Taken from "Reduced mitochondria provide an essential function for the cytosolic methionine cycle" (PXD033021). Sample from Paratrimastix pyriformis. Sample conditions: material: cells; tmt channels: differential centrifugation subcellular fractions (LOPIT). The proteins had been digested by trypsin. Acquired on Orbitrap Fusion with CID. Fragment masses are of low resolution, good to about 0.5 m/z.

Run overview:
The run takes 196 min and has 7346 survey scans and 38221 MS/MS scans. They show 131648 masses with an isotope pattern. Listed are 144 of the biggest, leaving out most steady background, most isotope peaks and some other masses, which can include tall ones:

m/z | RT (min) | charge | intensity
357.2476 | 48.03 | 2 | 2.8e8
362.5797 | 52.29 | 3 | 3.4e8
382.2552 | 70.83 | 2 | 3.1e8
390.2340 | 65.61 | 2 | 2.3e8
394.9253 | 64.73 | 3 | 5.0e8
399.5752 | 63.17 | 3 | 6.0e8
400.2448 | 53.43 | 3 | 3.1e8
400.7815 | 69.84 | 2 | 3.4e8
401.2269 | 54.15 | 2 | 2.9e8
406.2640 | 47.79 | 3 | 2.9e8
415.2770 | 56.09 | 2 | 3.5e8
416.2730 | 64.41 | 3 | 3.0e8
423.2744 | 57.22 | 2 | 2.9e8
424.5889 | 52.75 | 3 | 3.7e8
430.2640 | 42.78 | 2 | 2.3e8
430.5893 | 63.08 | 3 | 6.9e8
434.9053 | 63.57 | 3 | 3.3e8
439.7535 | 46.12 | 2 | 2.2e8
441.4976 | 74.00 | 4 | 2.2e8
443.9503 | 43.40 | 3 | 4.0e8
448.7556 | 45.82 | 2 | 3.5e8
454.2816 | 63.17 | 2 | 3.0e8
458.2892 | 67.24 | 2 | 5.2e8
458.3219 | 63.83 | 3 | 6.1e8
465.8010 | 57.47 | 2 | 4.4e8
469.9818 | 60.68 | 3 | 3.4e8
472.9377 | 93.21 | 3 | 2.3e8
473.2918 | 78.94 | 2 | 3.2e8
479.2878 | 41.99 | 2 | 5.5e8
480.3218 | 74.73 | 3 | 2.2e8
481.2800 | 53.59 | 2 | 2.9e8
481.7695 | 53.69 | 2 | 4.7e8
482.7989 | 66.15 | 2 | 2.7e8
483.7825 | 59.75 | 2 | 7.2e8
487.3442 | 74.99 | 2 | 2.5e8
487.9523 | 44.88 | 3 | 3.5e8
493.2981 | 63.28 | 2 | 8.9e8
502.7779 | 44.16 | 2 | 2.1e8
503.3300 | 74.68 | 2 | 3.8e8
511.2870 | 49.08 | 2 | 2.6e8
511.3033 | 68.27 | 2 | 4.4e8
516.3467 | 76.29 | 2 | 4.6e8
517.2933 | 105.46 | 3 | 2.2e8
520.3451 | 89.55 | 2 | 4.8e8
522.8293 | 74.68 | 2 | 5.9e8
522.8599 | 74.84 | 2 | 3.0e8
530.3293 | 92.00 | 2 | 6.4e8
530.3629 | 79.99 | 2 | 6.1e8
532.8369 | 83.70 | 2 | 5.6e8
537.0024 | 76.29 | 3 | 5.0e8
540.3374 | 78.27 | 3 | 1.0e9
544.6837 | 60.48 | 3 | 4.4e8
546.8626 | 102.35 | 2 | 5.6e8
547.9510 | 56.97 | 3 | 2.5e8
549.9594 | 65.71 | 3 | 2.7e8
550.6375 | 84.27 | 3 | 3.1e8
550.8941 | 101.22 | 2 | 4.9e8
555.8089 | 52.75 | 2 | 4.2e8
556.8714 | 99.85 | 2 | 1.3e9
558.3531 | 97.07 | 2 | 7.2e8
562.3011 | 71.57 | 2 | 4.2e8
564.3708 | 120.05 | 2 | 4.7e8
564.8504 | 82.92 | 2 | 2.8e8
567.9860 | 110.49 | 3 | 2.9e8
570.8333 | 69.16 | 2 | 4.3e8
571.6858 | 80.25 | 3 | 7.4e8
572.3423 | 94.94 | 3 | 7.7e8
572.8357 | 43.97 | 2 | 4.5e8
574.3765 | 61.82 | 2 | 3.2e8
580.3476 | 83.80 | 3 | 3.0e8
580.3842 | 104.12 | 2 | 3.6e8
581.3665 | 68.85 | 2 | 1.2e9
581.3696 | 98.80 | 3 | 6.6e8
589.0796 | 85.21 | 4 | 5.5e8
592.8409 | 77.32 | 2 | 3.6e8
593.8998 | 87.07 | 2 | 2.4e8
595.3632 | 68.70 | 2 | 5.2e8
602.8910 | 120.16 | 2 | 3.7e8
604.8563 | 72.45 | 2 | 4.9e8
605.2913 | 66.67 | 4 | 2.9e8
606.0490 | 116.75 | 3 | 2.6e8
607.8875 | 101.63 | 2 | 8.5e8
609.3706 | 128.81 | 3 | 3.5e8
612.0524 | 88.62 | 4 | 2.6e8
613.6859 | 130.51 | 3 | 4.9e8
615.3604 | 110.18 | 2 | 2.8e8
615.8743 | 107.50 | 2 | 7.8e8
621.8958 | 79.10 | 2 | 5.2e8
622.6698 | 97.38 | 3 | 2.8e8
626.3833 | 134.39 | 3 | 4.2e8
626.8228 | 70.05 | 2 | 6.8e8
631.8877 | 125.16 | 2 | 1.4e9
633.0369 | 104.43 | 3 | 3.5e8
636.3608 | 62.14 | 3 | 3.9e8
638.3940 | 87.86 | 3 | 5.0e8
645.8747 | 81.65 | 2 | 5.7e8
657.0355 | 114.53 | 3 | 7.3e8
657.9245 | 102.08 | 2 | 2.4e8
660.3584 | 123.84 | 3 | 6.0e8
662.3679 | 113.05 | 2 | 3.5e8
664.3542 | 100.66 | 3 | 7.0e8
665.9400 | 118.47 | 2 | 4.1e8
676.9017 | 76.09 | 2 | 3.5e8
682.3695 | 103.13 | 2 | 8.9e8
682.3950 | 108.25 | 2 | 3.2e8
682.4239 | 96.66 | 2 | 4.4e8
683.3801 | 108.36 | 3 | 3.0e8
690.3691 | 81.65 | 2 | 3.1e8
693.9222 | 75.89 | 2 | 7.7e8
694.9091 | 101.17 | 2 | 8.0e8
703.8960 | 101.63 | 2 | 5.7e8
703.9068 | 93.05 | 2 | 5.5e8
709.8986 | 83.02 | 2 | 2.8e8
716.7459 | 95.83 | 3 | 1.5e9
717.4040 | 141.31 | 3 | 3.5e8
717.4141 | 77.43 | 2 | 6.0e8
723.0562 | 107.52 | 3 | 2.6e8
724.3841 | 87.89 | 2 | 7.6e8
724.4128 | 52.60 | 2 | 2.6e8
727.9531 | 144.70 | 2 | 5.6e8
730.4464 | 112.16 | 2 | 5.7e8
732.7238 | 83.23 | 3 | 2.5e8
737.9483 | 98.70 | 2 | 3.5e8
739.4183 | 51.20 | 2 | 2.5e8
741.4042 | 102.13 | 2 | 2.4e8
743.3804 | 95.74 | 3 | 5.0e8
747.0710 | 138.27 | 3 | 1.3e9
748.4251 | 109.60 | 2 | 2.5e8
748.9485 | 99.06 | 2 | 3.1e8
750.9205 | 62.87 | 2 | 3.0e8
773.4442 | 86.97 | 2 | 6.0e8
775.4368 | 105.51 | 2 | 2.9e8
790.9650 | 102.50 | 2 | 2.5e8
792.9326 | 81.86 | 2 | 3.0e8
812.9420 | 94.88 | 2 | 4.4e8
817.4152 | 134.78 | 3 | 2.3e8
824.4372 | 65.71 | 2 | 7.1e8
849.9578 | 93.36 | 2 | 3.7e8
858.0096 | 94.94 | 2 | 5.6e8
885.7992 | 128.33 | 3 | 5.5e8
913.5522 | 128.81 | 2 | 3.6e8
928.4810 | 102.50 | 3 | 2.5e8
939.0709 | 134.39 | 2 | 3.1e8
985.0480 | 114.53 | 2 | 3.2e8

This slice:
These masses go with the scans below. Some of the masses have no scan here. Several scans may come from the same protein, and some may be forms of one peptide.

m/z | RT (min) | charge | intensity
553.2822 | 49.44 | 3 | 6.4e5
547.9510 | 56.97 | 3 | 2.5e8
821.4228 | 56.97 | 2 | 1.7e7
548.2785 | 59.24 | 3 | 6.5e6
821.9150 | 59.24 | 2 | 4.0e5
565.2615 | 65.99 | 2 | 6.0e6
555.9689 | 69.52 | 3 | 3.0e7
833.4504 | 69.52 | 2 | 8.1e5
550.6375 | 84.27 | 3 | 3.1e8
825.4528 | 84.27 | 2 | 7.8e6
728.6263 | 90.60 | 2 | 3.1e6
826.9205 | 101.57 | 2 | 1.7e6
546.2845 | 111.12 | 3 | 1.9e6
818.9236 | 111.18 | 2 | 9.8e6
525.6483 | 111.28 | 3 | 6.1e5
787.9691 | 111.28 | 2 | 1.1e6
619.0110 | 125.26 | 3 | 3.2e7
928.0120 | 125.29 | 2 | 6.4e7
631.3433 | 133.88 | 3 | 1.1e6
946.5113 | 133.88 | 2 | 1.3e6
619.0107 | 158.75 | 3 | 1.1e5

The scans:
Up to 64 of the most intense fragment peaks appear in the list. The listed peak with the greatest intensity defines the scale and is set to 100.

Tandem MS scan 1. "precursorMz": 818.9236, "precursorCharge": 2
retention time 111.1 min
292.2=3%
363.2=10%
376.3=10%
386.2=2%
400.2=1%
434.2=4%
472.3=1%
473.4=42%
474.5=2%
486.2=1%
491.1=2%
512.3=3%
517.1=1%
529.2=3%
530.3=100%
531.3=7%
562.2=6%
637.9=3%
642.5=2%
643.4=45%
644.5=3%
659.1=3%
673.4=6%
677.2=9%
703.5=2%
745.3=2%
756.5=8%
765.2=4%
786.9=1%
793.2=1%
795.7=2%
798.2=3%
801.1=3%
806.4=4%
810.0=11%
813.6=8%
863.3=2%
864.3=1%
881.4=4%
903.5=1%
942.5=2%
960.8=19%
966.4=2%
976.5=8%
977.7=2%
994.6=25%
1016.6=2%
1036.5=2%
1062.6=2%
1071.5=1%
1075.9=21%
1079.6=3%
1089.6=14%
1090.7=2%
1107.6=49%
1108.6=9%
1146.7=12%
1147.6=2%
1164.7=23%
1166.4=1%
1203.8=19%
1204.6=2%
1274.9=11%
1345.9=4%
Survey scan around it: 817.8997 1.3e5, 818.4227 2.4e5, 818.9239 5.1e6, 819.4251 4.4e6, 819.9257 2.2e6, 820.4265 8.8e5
Labelled peaks:
376.3  y(1)
473.4  y(2)
530.3  y(3)
643.4  y(4)
756.5  y(5)
813.6  y(6)
960.8  y(7)
1075.9  y(8)
1146.7  y(9)
1203.8  y(10)
1274.9  y(11)
637.9  y(11)²⁺
1345.9  y(12)
673.4  y(12)²⁺
292.2  b(2)
363.2  b(3)
434.2  b(4)
491.1  b(5)
562.2  b(6)
677.2  b(7)
881.4  b(9)
994.6  b(10)
1107.6  b(11)
1164.7  b(12)
512.3  y(3)-H2O
795.7  y(6)-H2O
659.1  b(7)-H2O
806.4  b(8)-H2O
863.3  b(9)-H2O
976.5  b(10)-H2O
1089.6  b(11)-H2O
966.4  a(10)
1079.6  a(11)
810.0  p-H2O²⁺
474.5  y(2)+i
531.3  y(3)+i
644.5  y(4)+i
864.3  b(9)-H2O+i
1090.7  b(11)-H2O+i
1108.6  b(11)+i
1147.6  y(9)+i
Putative peptide: C[Carbamidomethyl]MAAGADFGLLGPK[TMT6plex]
Chance of being right: 0.99
Other candidates: none found

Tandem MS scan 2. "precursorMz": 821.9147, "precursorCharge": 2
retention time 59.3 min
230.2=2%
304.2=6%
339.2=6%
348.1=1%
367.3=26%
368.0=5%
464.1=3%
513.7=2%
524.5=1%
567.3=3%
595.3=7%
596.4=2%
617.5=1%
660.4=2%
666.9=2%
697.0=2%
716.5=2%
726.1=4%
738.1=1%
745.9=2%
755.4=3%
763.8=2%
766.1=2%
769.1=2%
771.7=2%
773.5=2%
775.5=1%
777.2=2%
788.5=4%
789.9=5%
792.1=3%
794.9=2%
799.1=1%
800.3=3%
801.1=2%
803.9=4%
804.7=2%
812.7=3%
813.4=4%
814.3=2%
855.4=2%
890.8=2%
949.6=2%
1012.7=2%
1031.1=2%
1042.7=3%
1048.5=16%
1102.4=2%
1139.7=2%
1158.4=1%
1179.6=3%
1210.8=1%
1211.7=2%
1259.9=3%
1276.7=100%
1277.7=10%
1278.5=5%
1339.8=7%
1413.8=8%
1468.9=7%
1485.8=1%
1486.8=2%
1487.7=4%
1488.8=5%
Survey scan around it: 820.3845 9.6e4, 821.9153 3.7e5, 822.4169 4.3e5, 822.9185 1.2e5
Labelled peaks:
304.2  y(2)
788.5  y(7)
1048.5  y(9)
1179.6  y(10)
1276.7  y(11)
367.3  b(1)
464.1  b(2)
595.3  b(3)
1339.8  b(10)
1468.9  b(11)
339.2  a(1)
567.3  a(3)
596.4  b(3)+i
1277.7  y(11)+i
Putative peptide: [TMT6plex]-HPMPYGNLAEQ[Deamidated]R
Chance of being right: 0.99
Other candidates: none found

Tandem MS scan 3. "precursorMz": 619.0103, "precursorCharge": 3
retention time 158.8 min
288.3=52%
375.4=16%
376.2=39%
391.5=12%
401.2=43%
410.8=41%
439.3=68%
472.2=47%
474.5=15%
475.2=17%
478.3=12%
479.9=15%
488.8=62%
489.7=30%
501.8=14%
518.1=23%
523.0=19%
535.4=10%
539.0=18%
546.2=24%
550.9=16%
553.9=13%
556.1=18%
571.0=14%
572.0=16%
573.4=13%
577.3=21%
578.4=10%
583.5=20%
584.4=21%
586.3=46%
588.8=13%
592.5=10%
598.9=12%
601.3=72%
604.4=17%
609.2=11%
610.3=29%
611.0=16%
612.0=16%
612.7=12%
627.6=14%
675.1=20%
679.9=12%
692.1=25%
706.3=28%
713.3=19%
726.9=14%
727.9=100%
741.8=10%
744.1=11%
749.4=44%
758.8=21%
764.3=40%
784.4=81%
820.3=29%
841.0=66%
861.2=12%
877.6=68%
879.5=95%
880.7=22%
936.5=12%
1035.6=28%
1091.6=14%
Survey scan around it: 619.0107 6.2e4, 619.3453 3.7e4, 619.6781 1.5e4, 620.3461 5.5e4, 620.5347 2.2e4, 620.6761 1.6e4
Labelled peaks:
288.3  y(2)
401.2  y(3)
472.2  y(4)
601.3  y(5)
764.3  y(6)
879.5  y(7)
1035.6  y(9)
518.1  y(9)²⁺
553.9  y(10)²⁺
586.3  b(4)
749.4  b(5)
820.3  b(6)
877.6  b(7)
439.3  b(7)²⁺
488.8  b(8)²⁺
1091.6  b(9)
546.2  b(9)²⁺
727.9  b(12)²⁺
784.4  b(13)²⁺
841.0  b(14)²⁺
Putative peptide: [TMT6plex]-GTVVYAGVDYEAILR
Chance of being right: 0.99
Other candidates: none found

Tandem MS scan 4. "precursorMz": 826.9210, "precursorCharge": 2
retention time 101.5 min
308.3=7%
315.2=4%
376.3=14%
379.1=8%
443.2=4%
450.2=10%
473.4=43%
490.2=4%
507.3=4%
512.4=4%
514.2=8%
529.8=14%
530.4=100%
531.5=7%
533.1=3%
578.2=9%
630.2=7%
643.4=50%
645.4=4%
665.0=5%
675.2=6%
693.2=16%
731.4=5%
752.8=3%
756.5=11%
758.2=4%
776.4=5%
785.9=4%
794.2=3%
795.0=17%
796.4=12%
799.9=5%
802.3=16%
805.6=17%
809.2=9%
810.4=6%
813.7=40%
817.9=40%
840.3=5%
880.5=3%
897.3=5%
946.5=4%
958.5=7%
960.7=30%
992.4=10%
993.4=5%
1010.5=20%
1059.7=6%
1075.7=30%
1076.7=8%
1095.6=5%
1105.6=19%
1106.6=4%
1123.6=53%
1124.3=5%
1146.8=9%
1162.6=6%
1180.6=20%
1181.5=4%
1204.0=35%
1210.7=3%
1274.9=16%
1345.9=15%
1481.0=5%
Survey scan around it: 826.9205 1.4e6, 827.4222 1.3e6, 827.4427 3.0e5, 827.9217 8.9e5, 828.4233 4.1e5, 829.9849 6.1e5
Compared with scan 1, the neutral mass is about 15.99 Da heavier. The peaks in common include that scan's y(5), y(6), y(7), y(8), y(9), y(10), y(11) and y(12). Moved by the same mass: that scan's b(2) to 308.3, b(3) to 379.1, b(4) to 450.2, b(5) to 507.3, b(6) to 578.2.
Labelled peaks:
376.3  y(1)
473.4  y(2)
530.4  y(3)
643.4  y(4)
756.5  y(5)
813.7  y(6)
960.7  y(7)
1075.7  y(8)
1146.8  y(9)
1204.0  y(10)
1274.9  y(11)
1345.9  y(12)
308.3  b(2)
379.1  b(3)
450.2  b(4)
507.3  b(5)
578.2  b(6)
693.2  b(7)
840.3  b(8)
897.3  b(9)
1010.5  b(10)
1123.6  b(11)
1180.6  b(12)
512.4  y(3)-H2O
490.2  b(5)-NH3
675.2  b(7)-H2O
992.4  b(10)-H2O
1105.6  b(11)-H2O
1162.6  b(12)-H2O
1095.6  a(11)
817.9  p-H2O²⁺
531.5  y(3)+i
993.4  b(10)-H2O+i
1076.7  y(8)+i
1181.5  b(12)+i
Putative peptide: C[Carbamidomethyl]M[Oxidation]AAGADFGLLGPK[TMT6plex]
Chance of being right: 0.99
Other candidates: none found

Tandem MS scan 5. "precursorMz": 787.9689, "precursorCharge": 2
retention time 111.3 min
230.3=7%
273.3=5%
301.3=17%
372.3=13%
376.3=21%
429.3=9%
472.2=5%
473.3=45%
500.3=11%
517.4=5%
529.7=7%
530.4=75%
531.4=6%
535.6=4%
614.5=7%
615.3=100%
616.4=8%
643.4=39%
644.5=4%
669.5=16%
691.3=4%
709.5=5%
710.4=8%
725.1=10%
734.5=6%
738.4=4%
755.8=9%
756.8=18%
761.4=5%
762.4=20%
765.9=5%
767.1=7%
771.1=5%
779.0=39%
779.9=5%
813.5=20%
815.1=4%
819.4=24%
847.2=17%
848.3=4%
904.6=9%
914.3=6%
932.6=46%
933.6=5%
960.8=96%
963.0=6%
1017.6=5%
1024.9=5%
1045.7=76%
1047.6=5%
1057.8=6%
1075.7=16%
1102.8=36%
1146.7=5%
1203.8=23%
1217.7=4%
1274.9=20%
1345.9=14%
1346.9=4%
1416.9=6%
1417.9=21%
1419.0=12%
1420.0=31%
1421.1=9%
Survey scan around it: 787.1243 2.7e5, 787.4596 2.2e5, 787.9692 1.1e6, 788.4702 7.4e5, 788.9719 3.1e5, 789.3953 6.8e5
Relative to scan 1, this peptide measures about 61.91 Da lighter. Shared peaks include scan 1's y(4), y(5), y(6), y(7), y(8), y(9), y(10) and y(11). Shifted by that mass: that scan's b(3) to 301.3 (b(1) here), b(4) to 372.3 (b(2) here), b(5) to 429.3 (b(3) here), b(6) to 500.3 (b(4) here), b(7) to 615.3 (b(5) here).
Labelled peaks:
376.3  y(1)
473.3  y(2)
530.4  y(3)
643.4  y(4)
756.8  y(5)
813.5  y(6)
960.8  y(7)
1075.7  y(8)
1146.7  y(9)
1203.8  y(10)
1274.9  y(11)
301.3  b(1)
372.3  b(2)
429.3  b(3)
500.3  b(4)
615.3  b(5)
762.4  b(6)
819.4  b(7)
932.6  b(8)
1045.7  b(9)
1102.8  b(10)
1057.8  y(8)-H2O
273.3  a(1)
734.5  a(6)
904.6  a(8)
1017.6  a(9)
779.0  p-H2O²⁺
531.4  y(3)+i
616.4  b(5)+i
644.5  y(4)+i
933.6  b(8)+i
Putative peptide: [TMT6plex]-AAGADFGLLGPK[TMT6plex]
Chance of being right: 0.99
Other candidates: none found

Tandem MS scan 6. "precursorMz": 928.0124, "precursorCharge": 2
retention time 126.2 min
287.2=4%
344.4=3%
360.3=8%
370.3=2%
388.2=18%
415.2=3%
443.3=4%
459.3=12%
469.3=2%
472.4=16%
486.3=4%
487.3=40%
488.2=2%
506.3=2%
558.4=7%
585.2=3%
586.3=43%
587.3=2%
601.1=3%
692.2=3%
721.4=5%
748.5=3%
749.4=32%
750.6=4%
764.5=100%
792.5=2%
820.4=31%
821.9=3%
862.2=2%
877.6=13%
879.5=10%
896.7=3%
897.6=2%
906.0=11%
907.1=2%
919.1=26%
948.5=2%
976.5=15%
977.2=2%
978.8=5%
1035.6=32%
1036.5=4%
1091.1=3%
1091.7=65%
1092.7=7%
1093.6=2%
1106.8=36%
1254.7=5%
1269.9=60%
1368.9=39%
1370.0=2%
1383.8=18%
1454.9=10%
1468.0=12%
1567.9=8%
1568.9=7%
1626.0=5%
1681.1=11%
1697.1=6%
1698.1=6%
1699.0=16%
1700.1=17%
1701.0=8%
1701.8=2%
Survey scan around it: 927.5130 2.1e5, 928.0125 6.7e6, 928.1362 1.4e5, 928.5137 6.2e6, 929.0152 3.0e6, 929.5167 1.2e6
Same neutral mass as scan 3, at another charge, but 33 min earlier. Shared peaks include that scan's b(5), b(6), b(7), b(9), y(4), y(6), y(7) and y(9).
Labelled peaks:
472.4  y(4)
764.5  y(6)
879.5  y(7)
1035.6  y(9)
1106.8  y(10)
1269.9  y(11)
1368.9  y(12)
1468.0  y(13)
287.2  b(1)
388.2  b(2)
487.3  b(3)
586.3  b(4)
749.4  b(5)
820.4  b(6)
877.6  b(7)
976.5  b(8)
1091.7  b(9)
1254.7  b(10)
1383.8  b(11)
1454.9  b(12)
1567.9  b(13)
1681.1  b(14)
370.3  b(2)-H2O
360.3  a(2)
459.3  a(3)
558.4  a(4)
721.4  a(5)
792.5  a(6)
919.1  p-H2O²⁺
488.2  b(3)+i
587.3  b(4)+i
750.6  b(5)+i
1036.5  y(9)+i
1092.7  b(9)+i
1370.0  y(12)+i
Putative peptide: [TMT6plex]-GTVVYAGVDYEAILR
Chance of being right: 0.99
Other candidates: none found

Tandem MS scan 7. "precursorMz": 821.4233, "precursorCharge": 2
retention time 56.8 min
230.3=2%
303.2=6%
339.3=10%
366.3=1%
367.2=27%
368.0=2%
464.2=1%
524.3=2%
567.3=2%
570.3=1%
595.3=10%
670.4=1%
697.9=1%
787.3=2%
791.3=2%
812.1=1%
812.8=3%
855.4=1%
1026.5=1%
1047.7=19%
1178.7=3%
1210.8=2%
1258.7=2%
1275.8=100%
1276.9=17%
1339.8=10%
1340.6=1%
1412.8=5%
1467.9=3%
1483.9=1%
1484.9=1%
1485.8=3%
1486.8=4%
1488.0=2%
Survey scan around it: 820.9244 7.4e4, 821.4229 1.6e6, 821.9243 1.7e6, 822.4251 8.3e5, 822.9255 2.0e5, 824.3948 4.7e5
Compared with scan 2, the neutral mass is about 0.98 Da lighter. Shared peaks include that scan's b(1), b(3) and b(10).
Labelled peaks:
303.2  y(2)
787.3  y(7)
1047.7  y(9)
1178.7  y(10)
1275.8  y(11)
367.2  b(1)
595.3  b(3)
1210.8  b(9)
1339.8  b(10)
1467.9  b(11)
339.3  a(1)
567.3  a(3)
812.8  p-H2O²⁺
1276.9  y(11)+i
1340.6  b(10)+i
Putative peptide: [TMT6plex]-HPMPYGNLAEQR
Chance of being right: 0.99
Other candidates: none found

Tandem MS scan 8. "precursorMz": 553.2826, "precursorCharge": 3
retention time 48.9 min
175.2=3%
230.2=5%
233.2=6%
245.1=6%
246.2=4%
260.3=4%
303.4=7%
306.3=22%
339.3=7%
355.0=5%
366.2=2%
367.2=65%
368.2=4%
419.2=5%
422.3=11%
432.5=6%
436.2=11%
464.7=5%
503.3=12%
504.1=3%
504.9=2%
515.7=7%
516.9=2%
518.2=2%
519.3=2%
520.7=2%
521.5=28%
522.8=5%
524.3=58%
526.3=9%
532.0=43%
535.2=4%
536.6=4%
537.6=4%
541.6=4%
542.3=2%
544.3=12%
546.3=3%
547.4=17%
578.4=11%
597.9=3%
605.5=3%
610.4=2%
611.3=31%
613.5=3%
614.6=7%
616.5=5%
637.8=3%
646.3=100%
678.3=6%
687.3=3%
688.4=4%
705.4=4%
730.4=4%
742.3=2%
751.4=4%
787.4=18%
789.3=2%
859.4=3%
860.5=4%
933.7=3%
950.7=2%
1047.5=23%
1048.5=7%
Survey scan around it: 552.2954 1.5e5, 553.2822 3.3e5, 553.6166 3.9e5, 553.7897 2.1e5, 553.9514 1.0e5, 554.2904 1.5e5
Relative to scan 7, the neutral mass is about 15.99 Da heavier. Shared peaks include that scan's b(1), y(7) and y(9). Moved by the same mass: scan 7's b(3) to 611.3.
Labelled peaks:
175.2  y(1)
503.3  y(4)
616.5  y(5)
730.4  y(6)
787.4  y(7)
1047.5  y(9)
524.3  y(9)²⁺
597.9  y(10)²⁺
646.3  y(11)²⁺
367.2  b(1)
611.3  b(3)
306.3  b(3)²⁺
436.2  b(5)²⁺
521.5  b(7)²⁺
578.4  b(8)²⁺
742.3  b(11)²⁺
339.3  a(1)
547.4  p-H2O³⁺
368.2  b(1)+i
504.1  y(4)+i
1048.5  y(9)+i
Putative peptide: [TMT6plex]-HPM[Oxidation]PYGNLAEQR
Chance of being right: 0.99
Other candidates: none found

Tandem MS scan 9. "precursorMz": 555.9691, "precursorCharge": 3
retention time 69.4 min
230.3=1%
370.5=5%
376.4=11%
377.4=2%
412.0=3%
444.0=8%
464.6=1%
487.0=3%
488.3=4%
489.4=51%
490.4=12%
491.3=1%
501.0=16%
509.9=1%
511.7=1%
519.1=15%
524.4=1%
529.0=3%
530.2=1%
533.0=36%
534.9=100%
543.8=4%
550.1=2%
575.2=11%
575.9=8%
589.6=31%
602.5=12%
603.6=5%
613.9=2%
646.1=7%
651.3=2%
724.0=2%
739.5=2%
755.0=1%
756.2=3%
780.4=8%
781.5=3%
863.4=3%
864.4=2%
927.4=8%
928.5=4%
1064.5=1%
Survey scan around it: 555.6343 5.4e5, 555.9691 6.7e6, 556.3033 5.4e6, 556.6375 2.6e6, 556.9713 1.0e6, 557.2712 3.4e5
Labelled peaks:
376.4  y(1)
489.4  y(2)
602.5  y(3)
739.5  y(4)
370.5  y(4)²⁺
444.0  y(5)²⁺
488.3  b(2)
780.4  b(4)
927.4  b(5)
1064.5  b(6)
533.0  b(6)²⁺
589.6  b(7)²⁺ or y(7)²⁺
550.1  p-H2O³⁺
377.4  y(1)+i
490.4  y(2)+i
603.6  y(3)+i
781.5  b(4)+i
928.5  b(5)+i
Putative peptide: [TMT6plex]-EEYEM[Oxidation]HILK[TMT6plex]
Chance of being right: 0.99
Other candidates: none found

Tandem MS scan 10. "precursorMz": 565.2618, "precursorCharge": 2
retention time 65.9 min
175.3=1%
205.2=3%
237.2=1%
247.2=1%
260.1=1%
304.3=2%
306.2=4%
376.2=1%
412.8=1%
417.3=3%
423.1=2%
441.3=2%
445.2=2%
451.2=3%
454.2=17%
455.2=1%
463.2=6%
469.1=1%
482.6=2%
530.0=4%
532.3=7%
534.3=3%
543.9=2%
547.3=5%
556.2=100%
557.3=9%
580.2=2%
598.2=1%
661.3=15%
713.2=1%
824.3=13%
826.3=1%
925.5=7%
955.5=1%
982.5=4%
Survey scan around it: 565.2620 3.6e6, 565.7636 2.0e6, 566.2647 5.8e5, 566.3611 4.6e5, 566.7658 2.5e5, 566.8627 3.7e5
Labelled peaks:
304.3  y(2)
417.3  y(3)
532.3  y(4)
661.3  y(5)
824.3  y(6)
925.5  y(7)
463.2  y(7)²⁺
982.5  y(8)
205.2  b(2)
306.2  b(3)
955.5  b(8)
454.2  y(7)-H2O²⁺
451.2  b(4)-H2O
556.2  p-H2O²⁺
Putative peptide: FGTYEDLER
Chance of being right: 0.99
Other candidates: none found

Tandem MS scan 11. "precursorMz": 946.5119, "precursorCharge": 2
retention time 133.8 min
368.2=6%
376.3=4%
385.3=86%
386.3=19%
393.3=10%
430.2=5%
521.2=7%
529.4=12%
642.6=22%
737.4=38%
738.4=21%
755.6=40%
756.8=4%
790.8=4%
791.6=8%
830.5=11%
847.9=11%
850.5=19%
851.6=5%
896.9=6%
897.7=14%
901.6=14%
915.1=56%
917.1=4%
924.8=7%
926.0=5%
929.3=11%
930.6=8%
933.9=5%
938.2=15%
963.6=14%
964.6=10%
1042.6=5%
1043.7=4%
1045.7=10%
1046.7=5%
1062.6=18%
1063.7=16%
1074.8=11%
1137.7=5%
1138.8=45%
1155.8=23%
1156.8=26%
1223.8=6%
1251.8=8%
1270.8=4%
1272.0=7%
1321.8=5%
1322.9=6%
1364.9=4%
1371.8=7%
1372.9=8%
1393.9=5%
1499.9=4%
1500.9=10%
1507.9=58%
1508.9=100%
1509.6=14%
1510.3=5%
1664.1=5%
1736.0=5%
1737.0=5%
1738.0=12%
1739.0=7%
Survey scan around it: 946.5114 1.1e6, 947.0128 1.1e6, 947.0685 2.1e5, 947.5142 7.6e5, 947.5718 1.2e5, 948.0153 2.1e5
Labelled peaks:
385.3  y(3)
830.5  y(7)
929.3  y(8)
1042.6  y(9)
1155.8  y(10)
1270.8  y(11)
1371.8  y(12)
1499.9  y(13)
393.3  b(1)
521.2  b(2)
737.4  b(4)
850.5  b(5)
963.6  b(6)
1062.6  b(7)
1321.8  b(9)
1507.9  b(11)
368.2  y(3)-NH3
1137.7  y(10)-H2O
1045.7  b(7)-NH3
1364.9  a(10)
386.3  y(3)+i
738.4  b(4)+i
851.6  b(5)+i
964.6  b(6)+i
1046.7  b(7)-NH3+i
Putative peptide: [TMT6plex]-YQTDLLVC[Carbamidomethyl]VADPLR
Chance of being right: 0.99
Other candidates: none found

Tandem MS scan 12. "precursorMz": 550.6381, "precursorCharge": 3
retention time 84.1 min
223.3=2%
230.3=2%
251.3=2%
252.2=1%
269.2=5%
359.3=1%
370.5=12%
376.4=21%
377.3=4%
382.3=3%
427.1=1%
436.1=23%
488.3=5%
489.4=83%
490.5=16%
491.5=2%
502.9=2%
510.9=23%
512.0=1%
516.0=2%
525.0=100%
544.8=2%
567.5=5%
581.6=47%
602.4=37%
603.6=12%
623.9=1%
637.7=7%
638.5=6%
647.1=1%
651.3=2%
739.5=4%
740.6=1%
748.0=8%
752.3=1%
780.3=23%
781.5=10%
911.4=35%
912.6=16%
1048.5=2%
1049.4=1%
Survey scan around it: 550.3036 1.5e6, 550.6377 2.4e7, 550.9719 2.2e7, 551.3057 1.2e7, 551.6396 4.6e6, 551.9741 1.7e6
Against scan 9, this peptide measures about 15.99 Da lighter. Recurring here: scan 9's b(2), b(4), y(1), y(2), y(3), y(4) and y(4)²⁺. Moved by the same mass, divided by the ion's charge: that scan's b(5) to 911.4, b(6) to 1048.5, b(6)²⁺ to 525.0, y(5)²⁺ to 436.1.
Labelled peaks:
376.4  y(1)
489.4  y(2)
602.4  y(3)
739.5  y(4)
370.5  y(4)²⁺
436.1  y(5)²⁺
488.3  b(2)
651.3  b(3)
780.3  b(4)
911.4  b(5)
1048.5  b(6)
525.0  b(6)²⁺
581.6  b(7)²⁺
516.0  b(6)-H2O²⁺
544.8  p-H2O³⁺
377.3  y(1)+i
490.5  y(2)+i
603.6  y(3)+i
740.6  y(4)+i
781.5  b(4)+i
912.6  b(5)+i
1049.4  b(6)+i
Putative peptide: [TMT6plex]-EEYEMHILK[TMT6plex]
Chance of being right: 0.99
Other candidates: none found

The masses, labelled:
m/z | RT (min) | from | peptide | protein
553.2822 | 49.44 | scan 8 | [TMT6plex]-HPM[Oxidation]PYGNLAEQR | Cobalamin synthesis protein P47K (A0ABQ8UME8)
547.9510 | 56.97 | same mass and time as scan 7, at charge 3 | [TMT6plex]-HPMPYGNLAEQR | Cobalamin synthesis protein P47K (A0ABQ8UME8)
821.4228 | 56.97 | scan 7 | [TMT6plex]-HPMPYGNLAEQR | Cobalamin synthesis protein P47K (A0ABQ8UME8)
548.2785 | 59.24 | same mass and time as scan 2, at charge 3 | [TMT6plex]-HPMPYGNLAEQ[Deamidated]R | Cobalamin synthesis protein P47K (A0ABQ8UME8)
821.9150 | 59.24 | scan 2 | [TMT6plex]-HPMPYGNLAEQ[Deamidated]R | Cobalamin synthesis protein P47K (A0ABQ8UME8)
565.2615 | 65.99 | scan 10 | FGTYEDLER | Cobalamin synthesis protein P47K (A0ABQ8UME8)
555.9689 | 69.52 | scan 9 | [TMT6plex]-EEYEM[Oxidation]HILK[TMT6plex] | Cobalamin synthesis protein P47K (A0ABQ8UME8)
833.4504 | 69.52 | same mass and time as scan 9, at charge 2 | [TMT6plex]-EEYEM[Oxidation]HILK[TMT6plex] | Cobalamin synthesis protein P47K (A0ABQ8UME8)
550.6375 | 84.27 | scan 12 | [TMT6plex]-EEYEMHILK[TMT6plex] | Cobalamin synthesis protein P47K (A0ABQ8UME8)
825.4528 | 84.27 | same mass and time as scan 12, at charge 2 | [TMT6plex]-EEYEMHILK[TMT6plex] | Cobalamin synthesis protein P47K (A0ABQ8UME8)
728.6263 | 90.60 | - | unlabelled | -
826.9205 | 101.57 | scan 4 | C[Carbamidomethyl]M[Oxidation]AAGADFGLLGPK[TMT6plex] | Cobalamin synthesis protein P47K (A0ABQ8UME8)
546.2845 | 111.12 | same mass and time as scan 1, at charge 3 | C[Carbamidomethyl]MAAGADFGLLGPK[TMT6plex] | Cobalamin synthesis protein P47K (A0ABQ8UME8)
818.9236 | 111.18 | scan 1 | C[Carbamidomethyl]MAAGADFGLLGPK[TMT6plex] | Cobalamin synthesis protein P47K (A0ABQ8UME8)
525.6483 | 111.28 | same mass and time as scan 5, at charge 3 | [TMT6plex]-AAGADFGLLGPK[TMT6plex] | Cobalamin synthesis protein P47K (A0ABQ8UME8)
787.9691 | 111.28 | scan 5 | [TMT6plex]-AAGADFGLLGPK[TMT6plex] | Cobalamin synthesis protein P47K (A0ABQ8UME8)
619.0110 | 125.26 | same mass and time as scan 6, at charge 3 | [TMT6plex]-GTVVYAGVDYEAILR | Cobalamin synthesis protein P47K (A0ABQ8UME8)
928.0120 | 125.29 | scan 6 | [TMT6plex]-GTVVYAGVDYEAILR | Cobalamin synthesis protein P47K (A0ABQ8UME8)
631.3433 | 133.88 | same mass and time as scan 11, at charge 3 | [TMT6plex]-YQTDLLVC[Carbamidomethyl]VADPLR | Cobalamin synthesis protein P47K (A0ABQ8UME8)
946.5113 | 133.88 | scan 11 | [TMT6plex]-YQTDLLVC[Carbamidomethyl]VADPLR | Cobalamin synthesis protein P47K (A0ABQ8UME8)
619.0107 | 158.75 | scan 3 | [TMT6plex]-GTVVYAGVDYEAILR | Cobalamin synthesis protein P47K (A0ABQ8UME8)

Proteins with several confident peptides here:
- Scans 1, 2, 3, 4, 5, 6, 7, 8, 9, 10, 11 and 12: 7 peptides of Cobalamin synthesis protein P47K (PAPYR_6463, A0ABQ8UME8). These scans cover residues 660-673, 718-729, 733-741, 750-773 and 794-807 of its 1007 residues.